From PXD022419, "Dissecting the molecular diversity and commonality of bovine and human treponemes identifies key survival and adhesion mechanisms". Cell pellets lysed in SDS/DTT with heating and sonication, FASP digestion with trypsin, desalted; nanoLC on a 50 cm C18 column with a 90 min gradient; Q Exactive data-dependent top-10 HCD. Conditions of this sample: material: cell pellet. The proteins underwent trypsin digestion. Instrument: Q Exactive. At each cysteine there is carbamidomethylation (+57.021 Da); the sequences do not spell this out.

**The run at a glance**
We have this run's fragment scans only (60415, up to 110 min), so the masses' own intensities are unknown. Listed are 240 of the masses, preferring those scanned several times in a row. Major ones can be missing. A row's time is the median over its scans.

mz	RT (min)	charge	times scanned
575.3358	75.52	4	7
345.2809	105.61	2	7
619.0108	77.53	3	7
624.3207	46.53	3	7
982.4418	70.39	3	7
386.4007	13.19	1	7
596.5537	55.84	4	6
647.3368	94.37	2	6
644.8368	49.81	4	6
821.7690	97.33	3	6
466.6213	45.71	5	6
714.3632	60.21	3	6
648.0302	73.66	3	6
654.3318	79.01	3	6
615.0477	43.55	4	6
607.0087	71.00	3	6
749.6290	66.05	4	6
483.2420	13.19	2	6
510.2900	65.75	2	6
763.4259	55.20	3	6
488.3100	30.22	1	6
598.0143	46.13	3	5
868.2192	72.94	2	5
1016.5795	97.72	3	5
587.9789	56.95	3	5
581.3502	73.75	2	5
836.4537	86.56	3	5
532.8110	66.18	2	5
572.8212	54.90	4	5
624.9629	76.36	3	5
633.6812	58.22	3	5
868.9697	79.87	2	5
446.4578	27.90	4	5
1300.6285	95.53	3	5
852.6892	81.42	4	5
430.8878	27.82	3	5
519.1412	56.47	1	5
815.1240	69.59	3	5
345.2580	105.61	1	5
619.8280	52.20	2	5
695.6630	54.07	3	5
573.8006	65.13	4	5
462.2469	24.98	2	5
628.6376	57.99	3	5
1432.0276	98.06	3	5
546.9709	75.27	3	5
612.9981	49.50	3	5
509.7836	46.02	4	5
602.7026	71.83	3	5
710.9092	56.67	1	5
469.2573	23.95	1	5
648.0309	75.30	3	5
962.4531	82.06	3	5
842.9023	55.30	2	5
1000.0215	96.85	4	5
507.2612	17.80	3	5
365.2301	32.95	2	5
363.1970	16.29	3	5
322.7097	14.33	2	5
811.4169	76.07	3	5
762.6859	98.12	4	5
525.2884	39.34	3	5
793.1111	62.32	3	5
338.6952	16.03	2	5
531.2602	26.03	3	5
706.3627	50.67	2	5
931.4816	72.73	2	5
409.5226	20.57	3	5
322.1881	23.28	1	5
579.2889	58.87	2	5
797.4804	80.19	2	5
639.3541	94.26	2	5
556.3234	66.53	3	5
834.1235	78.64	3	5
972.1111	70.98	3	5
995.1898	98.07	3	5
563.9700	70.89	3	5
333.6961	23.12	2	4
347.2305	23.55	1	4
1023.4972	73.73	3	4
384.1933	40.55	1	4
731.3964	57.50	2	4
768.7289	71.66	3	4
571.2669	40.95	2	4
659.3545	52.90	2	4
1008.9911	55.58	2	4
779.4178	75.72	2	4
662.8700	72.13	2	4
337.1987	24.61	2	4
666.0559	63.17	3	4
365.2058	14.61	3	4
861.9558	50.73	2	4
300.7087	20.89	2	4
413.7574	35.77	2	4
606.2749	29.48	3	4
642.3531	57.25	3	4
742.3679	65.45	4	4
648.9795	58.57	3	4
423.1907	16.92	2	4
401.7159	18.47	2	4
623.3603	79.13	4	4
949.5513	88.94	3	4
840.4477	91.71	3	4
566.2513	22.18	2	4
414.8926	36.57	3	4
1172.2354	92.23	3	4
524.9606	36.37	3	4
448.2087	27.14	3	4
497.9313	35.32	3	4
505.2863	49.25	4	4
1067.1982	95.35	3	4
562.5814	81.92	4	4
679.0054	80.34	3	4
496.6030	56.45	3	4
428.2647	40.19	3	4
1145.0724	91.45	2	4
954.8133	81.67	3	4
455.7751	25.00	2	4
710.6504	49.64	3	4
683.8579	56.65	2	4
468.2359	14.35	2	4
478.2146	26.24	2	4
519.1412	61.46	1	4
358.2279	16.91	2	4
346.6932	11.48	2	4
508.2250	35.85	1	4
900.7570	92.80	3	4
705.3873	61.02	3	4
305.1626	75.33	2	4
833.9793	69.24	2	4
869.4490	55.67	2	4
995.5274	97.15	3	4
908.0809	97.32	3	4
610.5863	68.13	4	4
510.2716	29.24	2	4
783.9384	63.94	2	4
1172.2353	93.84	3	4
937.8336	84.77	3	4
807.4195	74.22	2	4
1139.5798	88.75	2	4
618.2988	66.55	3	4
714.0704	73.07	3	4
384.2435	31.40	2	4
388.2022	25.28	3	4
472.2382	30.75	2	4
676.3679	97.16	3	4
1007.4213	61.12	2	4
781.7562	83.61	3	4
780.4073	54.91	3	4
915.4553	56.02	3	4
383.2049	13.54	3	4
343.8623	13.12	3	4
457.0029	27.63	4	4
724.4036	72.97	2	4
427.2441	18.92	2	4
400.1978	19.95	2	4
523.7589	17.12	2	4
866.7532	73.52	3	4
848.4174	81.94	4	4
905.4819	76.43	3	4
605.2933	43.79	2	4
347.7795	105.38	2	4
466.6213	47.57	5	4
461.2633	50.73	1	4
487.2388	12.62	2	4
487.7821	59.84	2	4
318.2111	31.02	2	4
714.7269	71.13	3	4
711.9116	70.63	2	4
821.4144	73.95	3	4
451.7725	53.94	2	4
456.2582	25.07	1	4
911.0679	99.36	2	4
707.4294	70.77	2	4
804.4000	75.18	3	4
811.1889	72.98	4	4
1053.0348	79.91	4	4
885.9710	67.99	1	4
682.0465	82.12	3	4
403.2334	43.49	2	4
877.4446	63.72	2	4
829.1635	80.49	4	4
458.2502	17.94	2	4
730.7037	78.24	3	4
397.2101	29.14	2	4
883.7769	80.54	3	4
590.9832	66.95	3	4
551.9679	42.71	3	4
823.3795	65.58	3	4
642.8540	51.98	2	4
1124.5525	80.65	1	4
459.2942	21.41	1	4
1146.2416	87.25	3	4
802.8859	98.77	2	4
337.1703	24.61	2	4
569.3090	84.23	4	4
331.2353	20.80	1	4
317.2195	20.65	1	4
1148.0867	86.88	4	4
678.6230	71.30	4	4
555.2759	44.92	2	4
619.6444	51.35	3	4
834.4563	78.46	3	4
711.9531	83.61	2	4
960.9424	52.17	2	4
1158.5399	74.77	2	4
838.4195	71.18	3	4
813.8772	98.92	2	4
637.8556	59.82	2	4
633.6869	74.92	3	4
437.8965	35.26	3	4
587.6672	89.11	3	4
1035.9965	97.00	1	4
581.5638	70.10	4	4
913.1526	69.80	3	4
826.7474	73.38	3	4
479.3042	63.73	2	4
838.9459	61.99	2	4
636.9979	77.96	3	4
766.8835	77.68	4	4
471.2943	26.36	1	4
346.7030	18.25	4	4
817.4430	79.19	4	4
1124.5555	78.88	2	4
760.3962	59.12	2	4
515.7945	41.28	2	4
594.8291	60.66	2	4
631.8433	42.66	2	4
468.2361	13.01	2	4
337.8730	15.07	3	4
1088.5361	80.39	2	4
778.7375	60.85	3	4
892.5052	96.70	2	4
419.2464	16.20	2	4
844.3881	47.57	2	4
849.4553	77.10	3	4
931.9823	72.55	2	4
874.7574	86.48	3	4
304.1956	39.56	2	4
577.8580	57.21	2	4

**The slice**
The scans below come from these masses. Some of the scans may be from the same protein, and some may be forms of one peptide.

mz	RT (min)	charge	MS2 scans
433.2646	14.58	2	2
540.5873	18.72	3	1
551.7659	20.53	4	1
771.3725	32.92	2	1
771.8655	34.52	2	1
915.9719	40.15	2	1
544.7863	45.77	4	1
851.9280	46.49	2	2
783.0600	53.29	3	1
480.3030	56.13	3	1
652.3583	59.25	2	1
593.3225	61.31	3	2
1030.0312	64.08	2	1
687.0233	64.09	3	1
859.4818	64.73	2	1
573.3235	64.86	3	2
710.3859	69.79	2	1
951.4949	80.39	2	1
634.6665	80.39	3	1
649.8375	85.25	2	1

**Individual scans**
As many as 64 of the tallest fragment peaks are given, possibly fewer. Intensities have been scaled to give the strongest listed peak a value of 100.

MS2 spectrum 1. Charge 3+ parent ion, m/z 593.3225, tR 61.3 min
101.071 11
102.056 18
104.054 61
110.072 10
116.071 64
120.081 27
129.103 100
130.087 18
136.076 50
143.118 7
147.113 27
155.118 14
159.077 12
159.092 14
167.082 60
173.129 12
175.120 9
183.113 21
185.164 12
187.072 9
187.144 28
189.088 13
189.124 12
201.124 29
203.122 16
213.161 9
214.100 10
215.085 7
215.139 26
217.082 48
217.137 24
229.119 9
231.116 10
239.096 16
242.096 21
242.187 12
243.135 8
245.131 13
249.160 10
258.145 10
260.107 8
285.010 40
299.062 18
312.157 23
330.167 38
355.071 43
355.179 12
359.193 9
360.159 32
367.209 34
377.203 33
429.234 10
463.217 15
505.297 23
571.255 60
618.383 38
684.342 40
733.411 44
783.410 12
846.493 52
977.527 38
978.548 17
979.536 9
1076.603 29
Putative peptide: QMLSEIVMLDLKTEK - 0.99
From: P83100 family protein (FUT82_03495, A0AAE6M6X1, Treponema phagedenis)
Peaks accounted for: a1 101.071, E immonium 102.056, M immonium 104.054, y1-H2O 129.103, y1-NH3 130.087, y1 147.113, b2-H2O 242.096, y2-H2O 258.145, b2 260.107, internal LSE-H2O 312.157, internal LSE 330.167, b3-H2O 355.179, y3-H2O 359.193, internal MLD 360.159, y6^2 367.209, y3 377.203, internal SEIV 429.234, y4 505.297, b5-H2O 571.255, y5 618.383, b6-H2O 684.342, y6 733.411, b7-H2O 783.410, y7 846.493, y8 977.527, y9 1076.603

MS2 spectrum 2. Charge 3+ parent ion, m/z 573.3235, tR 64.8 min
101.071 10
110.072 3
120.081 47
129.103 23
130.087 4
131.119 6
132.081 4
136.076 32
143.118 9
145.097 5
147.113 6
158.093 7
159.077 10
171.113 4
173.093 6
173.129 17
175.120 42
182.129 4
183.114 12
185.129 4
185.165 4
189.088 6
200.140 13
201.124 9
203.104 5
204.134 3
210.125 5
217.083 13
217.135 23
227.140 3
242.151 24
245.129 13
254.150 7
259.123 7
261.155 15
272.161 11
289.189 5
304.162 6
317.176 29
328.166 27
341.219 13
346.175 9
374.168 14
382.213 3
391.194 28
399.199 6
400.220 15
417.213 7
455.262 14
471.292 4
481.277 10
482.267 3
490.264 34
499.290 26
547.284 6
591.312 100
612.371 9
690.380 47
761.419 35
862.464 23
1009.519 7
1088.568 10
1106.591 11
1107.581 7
Putative peptide: SAIQVLPFTAVTVSER - 0.99
From: P83100 family protein (FUT82_03495, A0AAE6M6X1, Treponema phagedenis)
Peaks accounted for: Q immonium 101.071, F immonium 120.081, internal AV-CO 143.118, internal TA-CO 145.097, y1-NH3 158.093, b2 159.077, internal AV 171.113, internal TA 173.093, internal VT-CO 173.129, y1 175.120, internal VT-H2O 183.114, internal AI 185.129, internal SE-CO 189.088, internal VT 201.124, internal SE 217.083, internal PF-CO 217.135, internal IQ 242.151, internal PF 245.129, b3-H2O 254.150, b3 272.161, y2 304.162, internal PFT-H2O 328.166, internal IQV 341.219, internal PFT 346.175, y3-NH3 374.168, b4-H2O 382.213, y3 391.194, b4 400.220, internal PFTA 417.213, a5 471.292, b5-H2O 481.277, b5-NH3 482.267, y4 490.264, b5 499.290, y5 591.312, b6 612.371, y6 690.380, y7 761.419, y8 862.464, y10-H2O 1088.568, y10 1106.591

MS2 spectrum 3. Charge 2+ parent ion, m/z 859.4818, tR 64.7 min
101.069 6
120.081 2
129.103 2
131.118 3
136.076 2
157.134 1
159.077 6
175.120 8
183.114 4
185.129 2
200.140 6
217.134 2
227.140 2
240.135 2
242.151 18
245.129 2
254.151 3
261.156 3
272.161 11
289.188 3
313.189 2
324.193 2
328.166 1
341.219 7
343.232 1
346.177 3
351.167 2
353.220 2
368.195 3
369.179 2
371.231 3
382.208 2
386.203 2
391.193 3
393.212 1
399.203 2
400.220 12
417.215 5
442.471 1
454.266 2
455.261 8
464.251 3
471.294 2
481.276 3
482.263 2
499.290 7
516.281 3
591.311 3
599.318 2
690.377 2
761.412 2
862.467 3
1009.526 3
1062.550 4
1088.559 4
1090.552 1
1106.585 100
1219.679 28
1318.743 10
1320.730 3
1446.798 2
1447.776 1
The same neutral mass as scan 2, at another charge and at about the same time. Shared peaks include scan 2's b5, y1, y3, y5, y6, y7, y8 and y10.
Putative peptide: SAIQVLPFTAVTVSER - 0.99
From: P83100 family protein (FUT82_03495, A0AAE6M6X1, Treponema phagedenis)
Peaks accounted for: F immonium 120.081, internal AI-CO 157.134, b2 159.077, y1 175.120, internal AI 185.129, internal PF-CO 217.134, internal IQ 242.151, internal PF 245.129, b3-H2O 254.151, b3 272.161, internal AIQ 313.189, internal PFT-H2O 328.166, internal IQV 341.219, internal PFT 346.177, internal AVTV 371.231, b4-H2O 382.208, y3 391.193, b4 400.220, internal PFTA 417.215, a5 471.294, b5-H2O 481.276, b5-NH3 482.263, b5 499.290, internal PFTAV 516.281, y5 591.311, y6 690.377, y7 761.412, y8 862.467, y9 1009.526, y10-H2O 1088.559, y10 1106.585, y11 1219.679, y12 1318.743, y13 1446.798

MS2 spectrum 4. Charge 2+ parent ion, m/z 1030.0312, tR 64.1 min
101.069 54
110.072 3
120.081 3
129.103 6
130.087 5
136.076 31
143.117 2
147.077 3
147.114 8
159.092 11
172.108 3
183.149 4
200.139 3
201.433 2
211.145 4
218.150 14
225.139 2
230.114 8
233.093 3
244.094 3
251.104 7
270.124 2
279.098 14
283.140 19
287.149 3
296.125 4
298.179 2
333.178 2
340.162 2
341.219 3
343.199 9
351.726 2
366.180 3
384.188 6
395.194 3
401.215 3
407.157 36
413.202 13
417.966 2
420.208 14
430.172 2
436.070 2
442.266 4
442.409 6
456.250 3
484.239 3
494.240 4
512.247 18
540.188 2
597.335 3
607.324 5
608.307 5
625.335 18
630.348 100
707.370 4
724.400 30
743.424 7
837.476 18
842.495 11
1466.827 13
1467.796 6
Putative peptide: YDQWPGQTQIVIPLSDAK - 0.99
From: P83100 family protein (FUT82_03495, A0AAE6M6X1, Treponema phagedenis)
Peaks accounted for: y1-H2O 129.103, y1-NH3 130.087, Y immonium 136.076, y1 147.114, W immonium 159.092, internal IP-CO 183.149, y2-H2O 200.139, internal IP 211.145, y2 218.150, internal QT 230.114, internal DQ 244.094, a2 251.104, b2 279.098, internal PGQ 283.140, internal PLS 298.179, y3 333.178, internal QIV 341.219, internal TQI 343.199, internal PGQT 384.188, b3 407.157, internal PLSD 413.202, y4 420.208, internal DQW 430.172, internal TQIV 442.266, internal PLSDA 484.239, internal PGQTQ 512.247, internal PGQTQI 625.335, y6 630.348, y7 743.424, y8 842.495, y14 1466.827

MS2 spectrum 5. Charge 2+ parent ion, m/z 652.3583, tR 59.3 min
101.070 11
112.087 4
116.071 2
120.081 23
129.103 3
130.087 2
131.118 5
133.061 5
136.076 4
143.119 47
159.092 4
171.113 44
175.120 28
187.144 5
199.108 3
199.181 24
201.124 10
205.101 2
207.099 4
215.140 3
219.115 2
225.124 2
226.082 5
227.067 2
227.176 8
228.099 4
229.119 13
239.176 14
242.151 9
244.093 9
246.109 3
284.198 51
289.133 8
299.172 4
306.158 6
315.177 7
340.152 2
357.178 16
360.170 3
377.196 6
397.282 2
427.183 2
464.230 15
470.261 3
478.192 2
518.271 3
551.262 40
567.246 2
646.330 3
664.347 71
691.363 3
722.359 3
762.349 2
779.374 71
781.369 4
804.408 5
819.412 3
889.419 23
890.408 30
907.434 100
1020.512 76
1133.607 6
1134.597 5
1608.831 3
Putative peptide: GIIIQDISSAMR - 0.99
From: P83100 family protein (FUT82_03495, A0AAE6M6X1, Treponema phagedenis)
Peaks accounted for: Q immonium 101.070, R-NH3 immonium 112.087, a2 143.119, b2 171.113, y1 175.120, internal II-CO 199.181, internal IS 201.124, internal II 227.176, internal SSA-H2O 228.099, internal DI 229.119, internal IQ 242.151, internal QD 244.093, internal SSA 246.109, b3 284.198, y2-NH3 289.133, y2 306.158, internal IQD 357.178, y3-NH3 360.170, y3 377.196, b4 397.282, y4 464.230, internal IIQD 470.261, y5 551.262, y6-H2O 646.330, y6 664.347, y7-NH3 762.349, y7 779.374, y8-H2O 889.419, y8-NH3 890.408, y8 907.434, y9 1020.512, y10 1133.607

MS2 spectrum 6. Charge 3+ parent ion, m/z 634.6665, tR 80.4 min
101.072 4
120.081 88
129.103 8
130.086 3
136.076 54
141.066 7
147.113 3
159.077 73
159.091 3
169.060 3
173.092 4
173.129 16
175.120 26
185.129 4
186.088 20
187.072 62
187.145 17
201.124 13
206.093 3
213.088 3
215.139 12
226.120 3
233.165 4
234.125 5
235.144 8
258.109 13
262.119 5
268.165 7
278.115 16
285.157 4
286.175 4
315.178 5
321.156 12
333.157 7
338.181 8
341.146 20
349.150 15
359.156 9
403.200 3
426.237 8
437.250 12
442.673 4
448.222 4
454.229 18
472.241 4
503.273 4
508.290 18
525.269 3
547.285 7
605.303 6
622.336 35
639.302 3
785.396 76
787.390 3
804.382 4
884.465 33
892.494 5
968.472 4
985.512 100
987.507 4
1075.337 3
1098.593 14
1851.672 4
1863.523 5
Putative peptide: DAATLANFITVYNAVYR - 0.99
From: P83100 family protein (FUT82_03495, A0AAE6M6X1, Treponema phagedenis)
Peaks accounted for: F immonium 120.081, Y immonium 136.076, a2 159.077, b2-H2O 169.060, internal AT 173.092, internal TV-CO 173.129, y1 175.120, internal LA 185.129, internal AN 186.088, b2 187.072, internal TL-CO 187.145, internal TV 201.124, internal TL 215.139, internal NF-CO 234.125, b3 258.109, internal NF 262.119, internal ATL-H2O 268.165, internal YN 278.115, internal NAV 285.157, internal ATL 286.175, y2-NH3 321.156, internal ANF 333.157, y2 338.181, b4-H2O 341.146, internal YNA 349.150, b4 359.156, y3 437.250, internal VYNA 448.222, b5-H2O 454.229, b5 472.241, y4 508.290, b6-H2O 525.269, y5-NH3 605.303, y5 622.336, y6 785.396, b8 804.382, y7 884.465, y8 985.512, y9 1098.593

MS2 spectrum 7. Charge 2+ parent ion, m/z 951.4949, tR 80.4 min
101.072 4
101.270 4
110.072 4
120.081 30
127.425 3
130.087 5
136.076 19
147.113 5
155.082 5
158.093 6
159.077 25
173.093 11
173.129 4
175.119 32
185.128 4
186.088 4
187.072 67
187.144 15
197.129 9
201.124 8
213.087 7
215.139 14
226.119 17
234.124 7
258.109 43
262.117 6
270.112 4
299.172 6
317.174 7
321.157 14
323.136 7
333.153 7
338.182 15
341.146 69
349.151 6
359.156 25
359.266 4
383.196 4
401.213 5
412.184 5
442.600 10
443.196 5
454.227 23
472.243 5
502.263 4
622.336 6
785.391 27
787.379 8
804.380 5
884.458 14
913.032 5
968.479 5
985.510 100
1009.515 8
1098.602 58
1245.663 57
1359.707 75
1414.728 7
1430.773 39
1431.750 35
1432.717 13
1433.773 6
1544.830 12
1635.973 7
The same neutral mass as scan 6, at another charge and at about the same time. Recurring here: that scan's b8, y1, y2, y5, y6, y7, y8 and y9.
Putative peptide: DAATLANFITVYNAVYR - 0.99
From: P83100 family protein (FUT82_03495, A0AAE6M6X1, Treponema phagedenis)
Peaks accounted for: F immonium 120.081, Y immonium 136.076, internal AT-H2O 155.082, y1-NH3 158.093, a2 159.077, internal AT 173.093, internal TV-CO 173.129, y1 175.119, internal LA 185.128, internal AN 186.088, b2 187.072, internal TL-CO 187.144, internal TL-H2O 197.129, internal TV 201.124, internal TL 215.139, internal NF-CO 234.124, b3 258.109, internal NF 262.117, internal LAN 299.172, y2-NH3 321.157, internal ANF 333.153, y2 338.182, b4-H2O 341.146, internal YNA 349.151, b4 359.156, b5-H2O 454.227, b5 472.243, y5 622.336, y6 785.391, b8 804.380, y7 884.458, y8-NH3 968.479, y8 985.510, y9 1098.602, y10 1245.663, y11 1359.707

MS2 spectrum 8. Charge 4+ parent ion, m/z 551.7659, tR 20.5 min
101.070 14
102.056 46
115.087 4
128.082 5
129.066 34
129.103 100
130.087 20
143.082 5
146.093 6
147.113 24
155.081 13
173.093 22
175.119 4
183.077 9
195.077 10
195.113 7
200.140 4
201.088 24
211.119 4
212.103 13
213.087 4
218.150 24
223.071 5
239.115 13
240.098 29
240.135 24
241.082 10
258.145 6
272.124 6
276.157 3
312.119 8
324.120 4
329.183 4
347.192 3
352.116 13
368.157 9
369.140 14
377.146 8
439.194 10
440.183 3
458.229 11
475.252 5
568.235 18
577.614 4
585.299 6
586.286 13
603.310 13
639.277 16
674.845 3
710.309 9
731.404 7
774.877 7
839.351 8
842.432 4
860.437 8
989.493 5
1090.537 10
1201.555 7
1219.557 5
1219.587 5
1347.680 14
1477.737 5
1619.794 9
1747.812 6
Putative peptide: QQEAEAAEKETEEKQQEAK - 0.99
From: P83100 family protein (FUT82_03495, A0AAE6M6X1, Treponema phagedenis)
Peaks accounted for: a1 101.070, E immonium 102.056, internal AA-CO 115.087, y1-H2O 129.103, y1-NH3 130.087, internal AA 143.082, y1 147.113, internal EA-CO 173.093, internal EA-H2O 183.077, y2-H2O 200.140, internal EA 201.088, y2 218.150, b2-H2O 239.115, b2-NH3 240.098, internal EK-H2O 240.135, internal EK 258.145, internal AEA 272.124, y3-H2O 329.183, y3 347.192, b3-H2O 368.157, b3-NH3 369.140, b4-H2O 439.194, b4-NH3 440.183, y4-NH3 458.229, y4 475.252, b5-H2O 568.235, y5-H2O 585.299, y5-NH3 586.286, y5 603.310, b6-H2O 639.277, b7-H2O 710.309, y6 731.404, b8-H2O 839.351, y7-H2O 842.432, y8 989.493, y9 1090.537, y10 1219.587, y11 1347.680

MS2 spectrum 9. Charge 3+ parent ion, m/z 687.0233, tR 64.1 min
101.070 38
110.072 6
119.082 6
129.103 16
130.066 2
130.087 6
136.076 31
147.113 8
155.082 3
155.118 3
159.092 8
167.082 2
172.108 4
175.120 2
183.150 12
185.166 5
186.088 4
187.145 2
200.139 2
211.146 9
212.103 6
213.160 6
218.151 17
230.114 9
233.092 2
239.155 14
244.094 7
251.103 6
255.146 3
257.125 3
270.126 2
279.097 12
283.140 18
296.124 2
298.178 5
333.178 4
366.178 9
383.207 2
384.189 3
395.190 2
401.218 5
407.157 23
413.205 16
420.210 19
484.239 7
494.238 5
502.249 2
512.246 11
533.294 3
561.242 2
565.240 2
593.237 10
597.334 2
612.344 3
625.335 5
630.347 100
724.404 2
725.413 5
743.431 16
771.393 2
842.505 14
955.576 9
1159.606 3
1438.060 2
The same neutral mass as scan 4, in a different charge state and at about the same time. Recurring here: that scan's b3, y1, y2, y3, y4, y6, y7 and y8.
Putative peptide: YDQWPGQTQIVIPLSDAK - 0.99
From: P83100 family protein (FUT82_03495, A0AAE6M6X1, Treponema phagedenis)
Peaks accounted for: Q immonium 101.070, y1-H2O 129.103, y1-NH3 130.087, Y immonium 136.076, y1 147.113, internal PG 155.082, W immonium 159.092, internal IP-CO 183.150, internal IV-CO 185.166, internal GQ 186.088, y2-H2O 200.139, internal IP 211.146, internal QT-H2O 212.103, internal IV 213.160, y2 218.151, internal QT 230.114, internal DQ 244.094, a2 251.103, b2 279.097, internal PGQ 283.140, internal PLS 298.178, y3 333.178, internal PGQT 384.189, b3 407.157, internal PLSD 413.205, y4 420.210, internal PLSDA 484.239, internal PGQTQ 512.246, y5 533.294, a4 565.240, b4 593.237, internal PGQTQI 625.335, y6 630.347, y7 743.431, y8 842.505, y9 955.576

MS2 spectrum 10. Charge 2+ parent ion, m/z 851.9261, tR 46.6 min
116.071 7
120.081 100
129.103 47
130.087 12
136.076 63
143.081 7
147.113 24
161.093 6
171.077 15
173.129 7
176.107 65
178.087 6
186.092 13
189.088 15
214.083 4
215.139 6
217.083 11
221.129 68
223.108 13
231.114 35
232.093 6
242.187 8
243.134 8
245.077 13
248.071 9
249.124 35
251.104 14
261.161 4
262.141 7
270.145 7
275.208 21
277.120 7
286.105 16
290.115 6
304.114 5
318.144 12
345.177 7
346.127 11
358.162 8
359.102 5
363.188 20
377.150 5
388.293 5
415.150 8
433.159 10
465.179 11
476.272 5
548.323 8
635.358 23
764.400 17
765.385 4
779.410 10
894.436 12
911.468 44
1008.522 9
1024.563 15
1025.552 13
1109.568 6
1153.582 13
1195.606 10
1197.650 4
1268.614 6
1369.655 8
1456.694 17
Putative peptide: YSGSLSTIDTTTITDK - 0.99
From: P83100 family protein (FUT82_03495, A0AAE6M6X1, Treponema phagedenis)
Peaks accounted for: y1-H2O 129.103, y1-NH3 130.087, Y immonium 136.076, y1 147.113, internal SGS-H2O 214.083, a2 223.108, internal SGS 232.093, b2 251.104, y2 262.141, b3-H2O 290.115, y3-H2O 345.177, y3 363.188, b4-H2O 377.150, y4 476.272, y7 779.410, y8 894.436, y11 1195.606
Probably mixed in: FTSTDELFESCIKK, charge 2, m/z 852.91; its peaks: b2 249.124, y2 275.208, y3 388.293, y4 548.323, y5 635.358, y6 764.400, y7 911.468, y10 1268.614, y12 1456.694

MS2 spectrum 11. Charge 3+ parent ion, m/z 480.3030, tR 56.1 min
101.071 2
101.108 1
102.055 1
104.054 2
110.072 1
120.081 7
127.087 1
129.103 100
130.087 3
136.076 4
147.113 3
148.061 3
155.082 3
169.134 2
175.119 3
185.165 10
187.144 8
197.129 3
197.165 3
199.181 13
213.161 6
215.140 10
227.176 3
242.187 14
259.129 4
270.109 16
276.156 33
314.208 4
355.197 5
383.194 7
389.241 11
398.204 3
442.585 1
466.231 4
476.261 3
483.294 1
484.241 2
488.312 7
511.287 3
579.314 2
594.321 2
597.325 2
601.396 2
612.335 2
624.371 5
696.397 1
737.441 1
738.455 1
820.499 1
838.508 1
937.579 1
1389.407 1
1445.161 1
Putative peptide: LLKPGDLTLVIKE - 0.99
From: P83100 family protein (FUT82_03495, A0AAE6M6X1, Treponema phagedenis)
Peaks accounted for: K immonium 101.108, E immonium 102.055, y1 148.061, b3-H2O^2 169.134, a2 199.181, b2 227.176, y2-NH3 259.129, internal PGD 270.109, y2 276.156, internal TLV 314.208, internal PGDL 383.194, y3 389.241, internal KPGD 398.204, internal PGDLT 484.241, y4 488.312, internal PGDLTL 597.325, y5 601.396, b6 624.371, b8-H2O 820.499, b8 838.508

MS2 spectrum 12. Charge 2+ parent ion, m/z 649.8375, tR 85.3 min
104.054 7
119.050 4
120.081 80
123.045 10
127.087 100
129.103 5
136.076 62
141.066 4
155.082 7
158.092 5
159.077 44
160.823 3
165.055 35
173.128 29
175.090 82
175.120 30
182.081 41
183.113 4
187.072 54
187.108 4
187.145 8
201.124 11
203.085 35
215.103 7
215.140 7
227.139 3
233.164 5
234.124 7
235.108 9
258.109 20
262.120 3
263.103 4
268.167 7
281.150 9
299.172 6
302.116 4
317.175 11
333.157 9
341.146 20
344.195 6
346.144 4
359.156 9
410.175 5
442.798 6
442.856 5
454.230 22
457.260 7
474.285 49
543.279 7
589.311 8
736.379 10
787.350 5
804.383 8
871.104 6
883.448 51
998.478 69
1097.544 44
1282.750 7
Against scan 7, this peptide measures about 603.31 Da lighter. The peaks in common include scan 7's b2, b3, b4 and b8. Shifted by that mass: scan 7's y6 to 182.081 (y1 here), y7 to 281.150 (y2 here).
Putative peptide: DAATLANFITVY - 0.99
From: P83100 family protein (FUT82_03495, A0AAE6M6X1, Treponema phagedenis)
Peaks accounted for: F immonium 120.081, Y immonium 136.076, a2 159.077, y1 182.081, b2 187.072, b3 258.109, y2 281.150, internal LAN 299.172, internal ANF 333.157, b4-H2O 341.146, b4 359.156, b5-H2O 454.230, b6 543.279, b8 804.383

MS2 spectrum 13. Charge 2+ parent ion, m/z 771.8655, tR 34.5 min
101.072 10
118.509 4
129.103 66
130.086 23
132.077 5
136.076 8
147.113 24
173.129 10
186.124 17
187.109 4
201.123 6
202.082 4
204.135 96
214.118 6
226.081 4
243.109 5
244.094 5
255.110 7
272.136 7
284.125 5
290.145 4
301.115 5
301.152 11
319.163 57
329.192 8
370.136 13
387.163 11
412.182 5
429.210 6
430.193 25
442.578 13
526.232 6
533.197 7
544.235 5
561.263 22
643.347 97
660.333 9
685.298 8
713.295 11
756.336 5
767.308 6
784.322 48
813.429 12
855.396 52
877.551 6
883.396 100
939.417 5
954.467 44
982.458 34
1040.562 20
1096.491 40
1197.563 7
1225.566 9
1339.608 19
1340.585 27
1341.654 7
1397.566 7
Putative peptide: DRDYYAVVNQN[+0.9840]GK - 0.99
From: P83100 family protein (FUT82_03495, A0AAE6M6X1, Treponema phagedenis)
Peaks accounted for: Q immonium 101.072, y1-H2O 129.103, y1-NH3 130.086, Y immonium 136.076, y1 147.113, y2-H2O 186.124, y2-NH3 187.109, y2 204.135, internal VN 214.118, internal NQ 243.109, internal QN[+0.9840] 244.094, b2-NH3 255.110, b2 272.136, internal QN[+0.9840]G 301.115, y3-H2O 301.152, y3 319.163, b3-NH3 370.136, b3 387.163, y4-H2O 429.210, y4-NH3 430.193, b4-NH3 533.197, y5-NH3 544.235, y5 561.263, y6 660.333, a5 685.298, b5 713.295, a6 756.336, b6-NH3 767.308, b6 784.322, a7 855.396, b7 883.396, a8 954.467, b8 982.458, b11 1339.608

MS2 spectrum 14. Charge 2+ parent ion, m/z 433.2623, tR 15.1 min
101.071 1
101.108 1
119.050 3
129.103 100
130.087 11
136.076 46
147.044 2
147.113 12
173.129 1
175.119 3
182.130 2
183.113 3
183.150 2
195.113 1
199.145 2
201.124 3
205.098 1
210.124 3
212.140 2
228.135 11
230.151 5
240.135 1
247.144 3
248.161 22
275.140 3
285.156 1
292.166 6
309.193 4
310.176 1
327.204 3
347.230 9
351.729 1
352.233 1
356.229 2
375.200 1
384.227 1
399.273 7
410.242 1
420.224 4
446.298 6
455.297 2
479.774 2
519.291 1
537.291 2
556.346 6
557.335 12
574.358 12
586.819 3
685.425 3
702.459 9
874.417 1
Putative peptide: YKQVVTK - 0.99
From: P83100 family protein (FUT82_03495, A0AAE6M6X1, Treponema phagedenis)
Peaks accounted for: Q immonium 101.071, K immonium 101.108, y1-H2O 129.103, y1-NH3 130.087, Y immonium 136.076, y1 147.113, internal VT-CO 173.129, internal VT-H2O 183.113, internal VV 199.145, internal VT 201.124, internal QV 228.135, y2-H2O 230.151, y2 248.161, b2-NH3 275.140, b2 292.166, internal QVV 327.204, y3 347.230, y6^2 351.729, internal KQV 356.229, b3 420.224, y4 446.298, internal KQVV 455.297, b4 519.291, y5-H2O 556.346, y5-NH3 557.335, y5 574.358, y6-NH3 685.425, y6 702.459

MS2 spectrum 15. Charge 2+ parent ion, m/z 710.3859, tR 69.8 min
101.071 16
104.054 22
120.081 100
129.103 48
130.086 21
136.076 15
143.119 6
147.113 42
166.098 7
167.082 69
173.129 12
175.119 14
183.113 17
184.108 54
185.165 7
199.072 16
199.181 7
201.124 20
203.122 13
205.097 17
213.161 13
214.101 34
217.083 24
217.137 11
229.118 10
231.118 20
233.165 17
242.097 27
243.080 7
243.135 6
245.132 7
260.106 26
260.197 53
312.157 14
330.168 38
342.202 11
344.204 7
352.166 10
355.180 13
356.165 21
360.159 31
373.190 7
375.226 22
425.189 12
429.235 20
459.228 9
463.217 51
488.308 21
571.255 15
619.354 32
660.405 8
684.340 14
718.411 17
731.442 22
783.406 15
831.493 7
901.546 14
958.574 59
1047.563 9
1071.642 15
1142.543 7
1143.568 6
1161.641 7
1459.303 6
Compared with scan 1, the neutral mass is about 358.19 Da lighter. The peaks in common include scan 1's b2 and y1. Shifted by that mass: that scan's y5 to 260.197 (y2 here), y6 to 375.226 (y3 here), y7 to 488.308 (y4 here), y9 to 718.411 (y6 here).
Putative peptide: QMLSEIVMLDLK - 0.99
From: P83100 family protein (FUT82_03495, A0AAE6M6X1, Treponema phagedenis)
Peaks accounted for: a1 101.071, M immonium 104.054, y1-H2O 129.103, y1-NH3 130.086, y1 147.113, b2-H2O 242.097, b2-NH3 243.080, b2 260.106, y2 260.197, internal LSE-H2O 312.157, internal LSE 330.168, internal EIV 342.202, b3-H2O 355.180, b3-NH3 356.165, internal MLD 360.159, b3 373.190, y3 375.226, internal SEIV 429.235, internal VMLD 459.228, y4 488.308, b5-H2O 571.255, y5 619.354, b6-H2O 684.340, y6 718.411, b7-H2O 783.406, y7 831.493, y9 1047.563, b10-H2O 1142.543

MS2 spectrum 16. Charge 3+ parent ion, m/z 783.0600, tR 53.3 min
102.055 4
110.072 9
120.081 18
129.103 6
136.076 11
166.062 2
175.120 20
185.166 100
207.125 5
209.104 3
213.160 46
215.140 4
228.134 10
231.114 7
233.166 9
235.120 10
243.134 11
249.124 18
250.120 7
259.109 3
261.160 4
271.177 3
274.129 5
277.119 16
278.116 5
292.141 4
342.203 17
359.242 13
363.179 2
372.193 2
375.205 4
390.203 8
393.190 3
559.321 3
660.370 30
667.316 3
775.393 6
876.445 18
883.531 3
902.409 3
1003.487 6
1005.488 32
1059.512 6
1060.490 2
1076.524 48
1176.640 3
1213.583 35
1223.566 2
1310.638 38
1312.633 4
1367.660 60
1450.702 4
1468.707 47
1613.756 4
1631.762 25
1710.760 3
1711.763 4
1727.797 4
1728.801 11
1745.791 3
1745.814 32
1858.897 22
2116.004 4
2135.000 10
Putative peptide: VIEFINYTGPHAETDTAEAIR - 0.99
From: P83100 family protein (FUT82_03495, A0AAE6M6X1, Treponema phagedenis)
Peaks accounted for: E immonium 102.055, H immonium 110.072, F immonium 120.081, Y immonium 136.076, y1 175.120, a2 185.166, internal PH-CO 207.125, internal HA 209.104, b2 213.160, internal IE-CO 215.140, internal IN 228.134, internal FI-CO 233.166, internal PH 235.120, internal IE 243.134, internal EF-CO 249.124, internal NY-CO 250.120, internal EF-H2O 259.109, internal FI 261.160, y2-NH3 271.177, internal EF 277.119, internal NY 278.116, internal GPH 292.141, b3 342.203, y3 359.242, internal GPHA 363.179, internal IEF-H2O 372.193, internal FIN 375.205, internal IEF 390.203, internal TGPH 393.190, y5 559.321, y6 660.370, y7 775.393, y8 876.445, y18^2 1003.487, y9 1005.488, y10 1076.524, y11 1213.583, y12 1310.638, y13 1367.660, y14-H2O 1450.702, y14 1468.707, y15-H2O 1613.756, y15 1631.762, y16-H2O 1727.797, y16-NH3 1728.801, y16 1745.814, y17 1858.897, y19 2135.000

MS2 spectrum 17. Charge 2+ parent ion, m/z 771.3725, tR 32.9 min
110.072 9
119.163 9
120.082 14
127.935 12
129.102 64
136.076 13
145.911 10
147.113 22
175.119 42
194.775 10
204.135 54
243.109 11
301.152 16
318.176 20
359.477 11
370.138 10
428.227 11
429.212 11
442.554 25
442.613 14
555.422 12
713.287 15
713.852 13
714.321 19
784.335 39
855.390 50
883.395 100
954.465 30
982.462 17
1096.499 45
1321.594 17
Compared with scan 13, this peptide measures about 0.99 Da lighter. The peaks in common include scan 13's b5, b6, b7, b8, y1 and y2. Moved by the same mass: scan 13's y3 to 318.176.
Putative peptide: DRDYYAVVNQNGK - 0.99
From: P83100 family protein (FUT82_03495, A0AAE6M6X1, Treponema phagedenis)
Peaks accounted for: y1-H2O 129.102, Y immonium 136.076, y1 147.113, y2 204.135, internal NQ 243.109, y3-NH3 301.152, y3 318.176, b3-NH3 370.138, y4-H2O 428.227, y4-NH3 429.212, b5 713.287, y12^2 713.852, b6 784.335, b7 883.395, a8 954.465, b8 982.462, b9 1096.499, b11-NH3 1321.594

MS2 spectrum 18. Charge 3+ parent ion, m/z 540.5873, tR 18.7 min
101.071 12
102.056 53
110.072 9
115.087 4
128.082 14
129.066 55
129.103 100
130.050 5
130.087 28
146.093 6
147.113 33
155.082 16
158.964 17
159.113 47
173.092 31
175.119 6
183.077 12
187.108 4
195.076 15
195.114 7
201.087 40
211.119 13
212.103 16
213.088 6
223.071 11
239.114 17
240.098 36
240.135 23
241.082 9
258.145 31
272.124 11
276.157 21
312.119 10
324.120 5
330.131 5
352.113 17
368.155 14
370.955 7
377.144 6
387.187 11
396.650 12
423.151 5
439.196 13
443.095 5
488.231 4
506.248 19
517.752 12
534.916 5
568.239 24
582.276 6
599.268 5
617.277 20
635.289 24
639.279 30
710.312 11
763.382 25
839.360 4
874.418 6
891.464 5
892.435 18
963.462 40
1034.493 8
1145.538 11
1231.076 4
Relative to scan 8, this peptide measures about 584.29 Da lighter. The peaks in common include that scan's y1. Moved by the same mass: scan 8's y9 to 506.248 (y4 here), y10 to 635.289 (y5 here), y11 to 763.382 (y6 here).
Putative peptide: QQEAEAAEKETEEK - 0.99
From: P83100 family protein (FUT82_03495, A0AAE6M6X1, Treponema phagedenis)
Peaks accounted for: a1 101.071, E immonium 102.056, y1-H2O 129.103, y1-NH3 130.087, y1 147.113, internal EA-CO 173.092, internal EA-H2O 183.077, internal EA 201.087, b2-H2O 239.114, b2-NH3 240.098, y2-H2O 258.145, internal AEA 272.124, y2 276.157, internal EAE-H2O 312.119, internal EAE 330.131, b3-H2O 368.155, y3-H2O 387.187, b4-H2O 439.196, y4-H2O 488.231, y4 506.248, y9^2 517.752, p-NH3^3 534.916, b5-H2O 568.239, y10^2 582.276, b11-H2O^2 599.268, y5-H2O 617.277, y5 635.289, b6-H2O 639.279, b7-H2O 710.312, y6 763.382, b8-H2O 839.360, y7-H2O 874.418, y7 892.435, y8 963.462, y9 1034.493, y10-H2O 1145.538

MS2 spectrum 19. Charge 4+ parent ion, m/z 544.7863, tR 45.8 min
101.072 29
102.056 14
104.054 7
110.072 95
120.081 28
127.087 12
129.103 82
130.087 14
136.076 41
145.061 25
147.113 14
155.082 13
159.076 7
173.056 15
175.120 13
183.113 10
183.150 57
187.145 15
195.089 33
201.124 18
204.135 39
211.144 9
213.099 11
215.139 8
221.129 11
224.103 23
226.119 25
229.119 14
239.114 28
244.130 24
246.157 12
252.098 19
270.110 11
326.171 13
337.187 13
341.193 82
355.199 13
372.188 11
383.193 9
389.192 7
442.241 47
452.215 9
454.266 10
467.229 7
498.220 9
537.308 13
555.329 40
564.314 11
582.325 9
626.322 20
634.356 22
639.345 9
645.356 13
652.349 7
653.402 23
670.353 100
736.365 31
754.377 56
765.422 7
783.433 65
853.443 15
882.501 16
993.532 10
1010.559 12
Putative peptide: KDKEAAEDAALEGTLPGYGLK - 0.90
From: P83100 family protein (FUT82_03495, A0AAE6M6X1, Treponema phagedenis)
Peaks accounted for: E immonium 102.056, y1-H2O 129.103, y1-NH3 130.087, Y immonium 136.076, y1 147.113, b2-H2O 226.119, b2 244.130, b3-NH3 355.199, y5 537.308, b6-NH3 626.322, y6 634.356, y13^2 645.356, b7-H2O 754.377

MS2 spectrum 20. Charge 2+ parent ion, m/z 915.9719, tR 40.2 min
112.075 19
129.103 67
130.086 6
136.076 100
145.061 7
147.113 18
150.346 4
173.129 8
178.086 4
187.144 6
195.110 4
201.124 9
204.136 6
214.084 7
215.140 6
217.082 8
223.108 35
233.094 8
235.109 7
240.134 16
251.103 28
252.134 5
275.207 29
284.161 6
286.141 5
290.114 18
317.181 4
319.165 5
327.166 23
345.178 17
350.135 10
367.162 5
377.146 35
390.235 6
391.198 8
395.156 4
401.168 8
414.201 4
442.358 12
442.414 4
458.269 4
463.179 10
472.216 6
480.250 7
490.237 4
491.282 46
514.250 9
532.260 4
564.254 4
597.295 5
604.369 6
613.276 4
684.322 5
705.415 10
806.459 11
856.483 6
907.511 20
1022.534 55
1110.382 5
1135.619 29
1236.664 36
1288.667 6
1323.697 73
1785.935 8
Relative to scan 10, this peptide measures about 128.09 Da heavier. Shared peaks include scan 10's b2 and y1. Moved by the same mass: that scan's y2 to 390.235 (y3 here), y3 to 491.282 (y4 here), y4 to 604.369 (y5 here), y7 to 907.511 (y8 here), y8 to 1022.534 (y9 here).
Putative peptide: YSGSLSTIDTTTITDKK - 0.99
From: P83100 family protein (FUT82_03495, A0AAE6M6X1, Treponema phagedenis)
Peaks accounted for: y1-H2O 129.103, y1-NH3 130.086, Y immonium 136.076, internal SG 145.061, y1 147.113, internal SL-CO 173.129, internal TI-CO 187.144, internal SL 201.124, internal TI 215.140, internal DT 217.082, a2 223.108, b2-H2O 233.094, b2 251.103, y2 275.207, b3-H2O 290.114, internal TDK-H2O 327.166, internal TDK 345.178, a4 367.162, b4-H2O 377.146, y3 390.235, b4 395.156, y4 491.282, y5 604.369, y6 705.415, y7 806.459, y8 907.511, y9 1022.534, y10 1135.619, y11 1236.664, y12 1323.697

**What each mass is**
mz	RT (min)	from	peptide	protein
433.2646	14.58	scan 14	YKQVVTK	P83100 family protein (A0AAE6M6X1)
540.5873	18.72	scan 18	QQEAEAAEKETEEK	P83100 family protein (A0AAE6M6X1)
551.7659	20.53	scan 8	QQEAEAAEKETEEKQQEAK	P83100 family protein (A0AAE6M6X1)
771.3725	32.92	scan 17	DRDYYAVVNQNGK	P83100 family protein (A0AAE6M6X1)
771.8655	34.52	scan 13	DRDYYAVVNQN[+0.9840]GK	P83100 family protein (A0AAE6M6X1)
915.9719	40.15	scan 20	YSGSLSTIDTTTITDKK	P83100 family protein (A0AAE6M6X1)
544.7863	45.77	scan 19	KDKEAAEDAALEGTLPGYGLK	P83100 family protein (A0AAE6M6X1)
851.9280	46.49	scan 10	YSGSLSTIDTTTITDK	P83100 family protein (A0AAE6M6X1)
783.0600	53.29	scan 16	VIEFINYTGPHAETDTAEAIR	P83100 family protein (A0AAE6M6X1)
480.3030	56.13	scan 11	LLKPGDLTLVIKE	P83100 family protein (A0AAE6M6X1)
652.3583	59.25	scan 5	GIIIQDISSAMR	P83100 family protein (A0AAE6M6X1)
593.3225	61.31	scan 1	QMLSEIVMLDLKTEK	P83100 family protein (A0AAE6M6X1)
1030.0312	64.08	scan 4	YDQWPGQTQIVIPLSDAK	P83100 family protein (A0AAE6M6X1)
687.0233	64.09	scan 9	YDQWPGQTQIVIPLSDAK	P83100 family protein (A0AAE6M6X1)
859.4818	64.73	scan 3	SAIQVLPFTAVTVSER	P83100 family protein (A0AAE6M6X1)
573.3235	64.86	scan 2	SAIQVLPFTAVTVSER	P83100 family protein (A0AAE6M6X1)
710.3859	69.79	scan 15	QMLSEIVMLDLK	P83100 family protein (A0AAE6M6X1)
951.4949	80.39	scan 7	DAATLANFITVYNAVYR	P83100 family protein (A0AAE6M6X1)
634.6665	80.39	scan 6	DAATLANFITVYNAVYR	P83100 family protein (A0AAE6M6X1)
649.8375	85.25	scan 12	DAATLANFITVY	P83100 family protein (A0AAE6M6X1)

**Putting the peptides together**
- Scans 1, 2, 3, 4, 5, 6, 7, 8, 9, 10, 11, 12, 13, 14, 15, 16, 17, 18, 19 and 20: 16 peptides of P83100 family protein (FUT82_03495, A0AAE6M6X1, Treponema phagedenis). These scans cover residues 33-53, 125-141, 151-157, 170-204, 311-329, 376-396, 402-416, 481-493 and 509-549 of its 549 residues.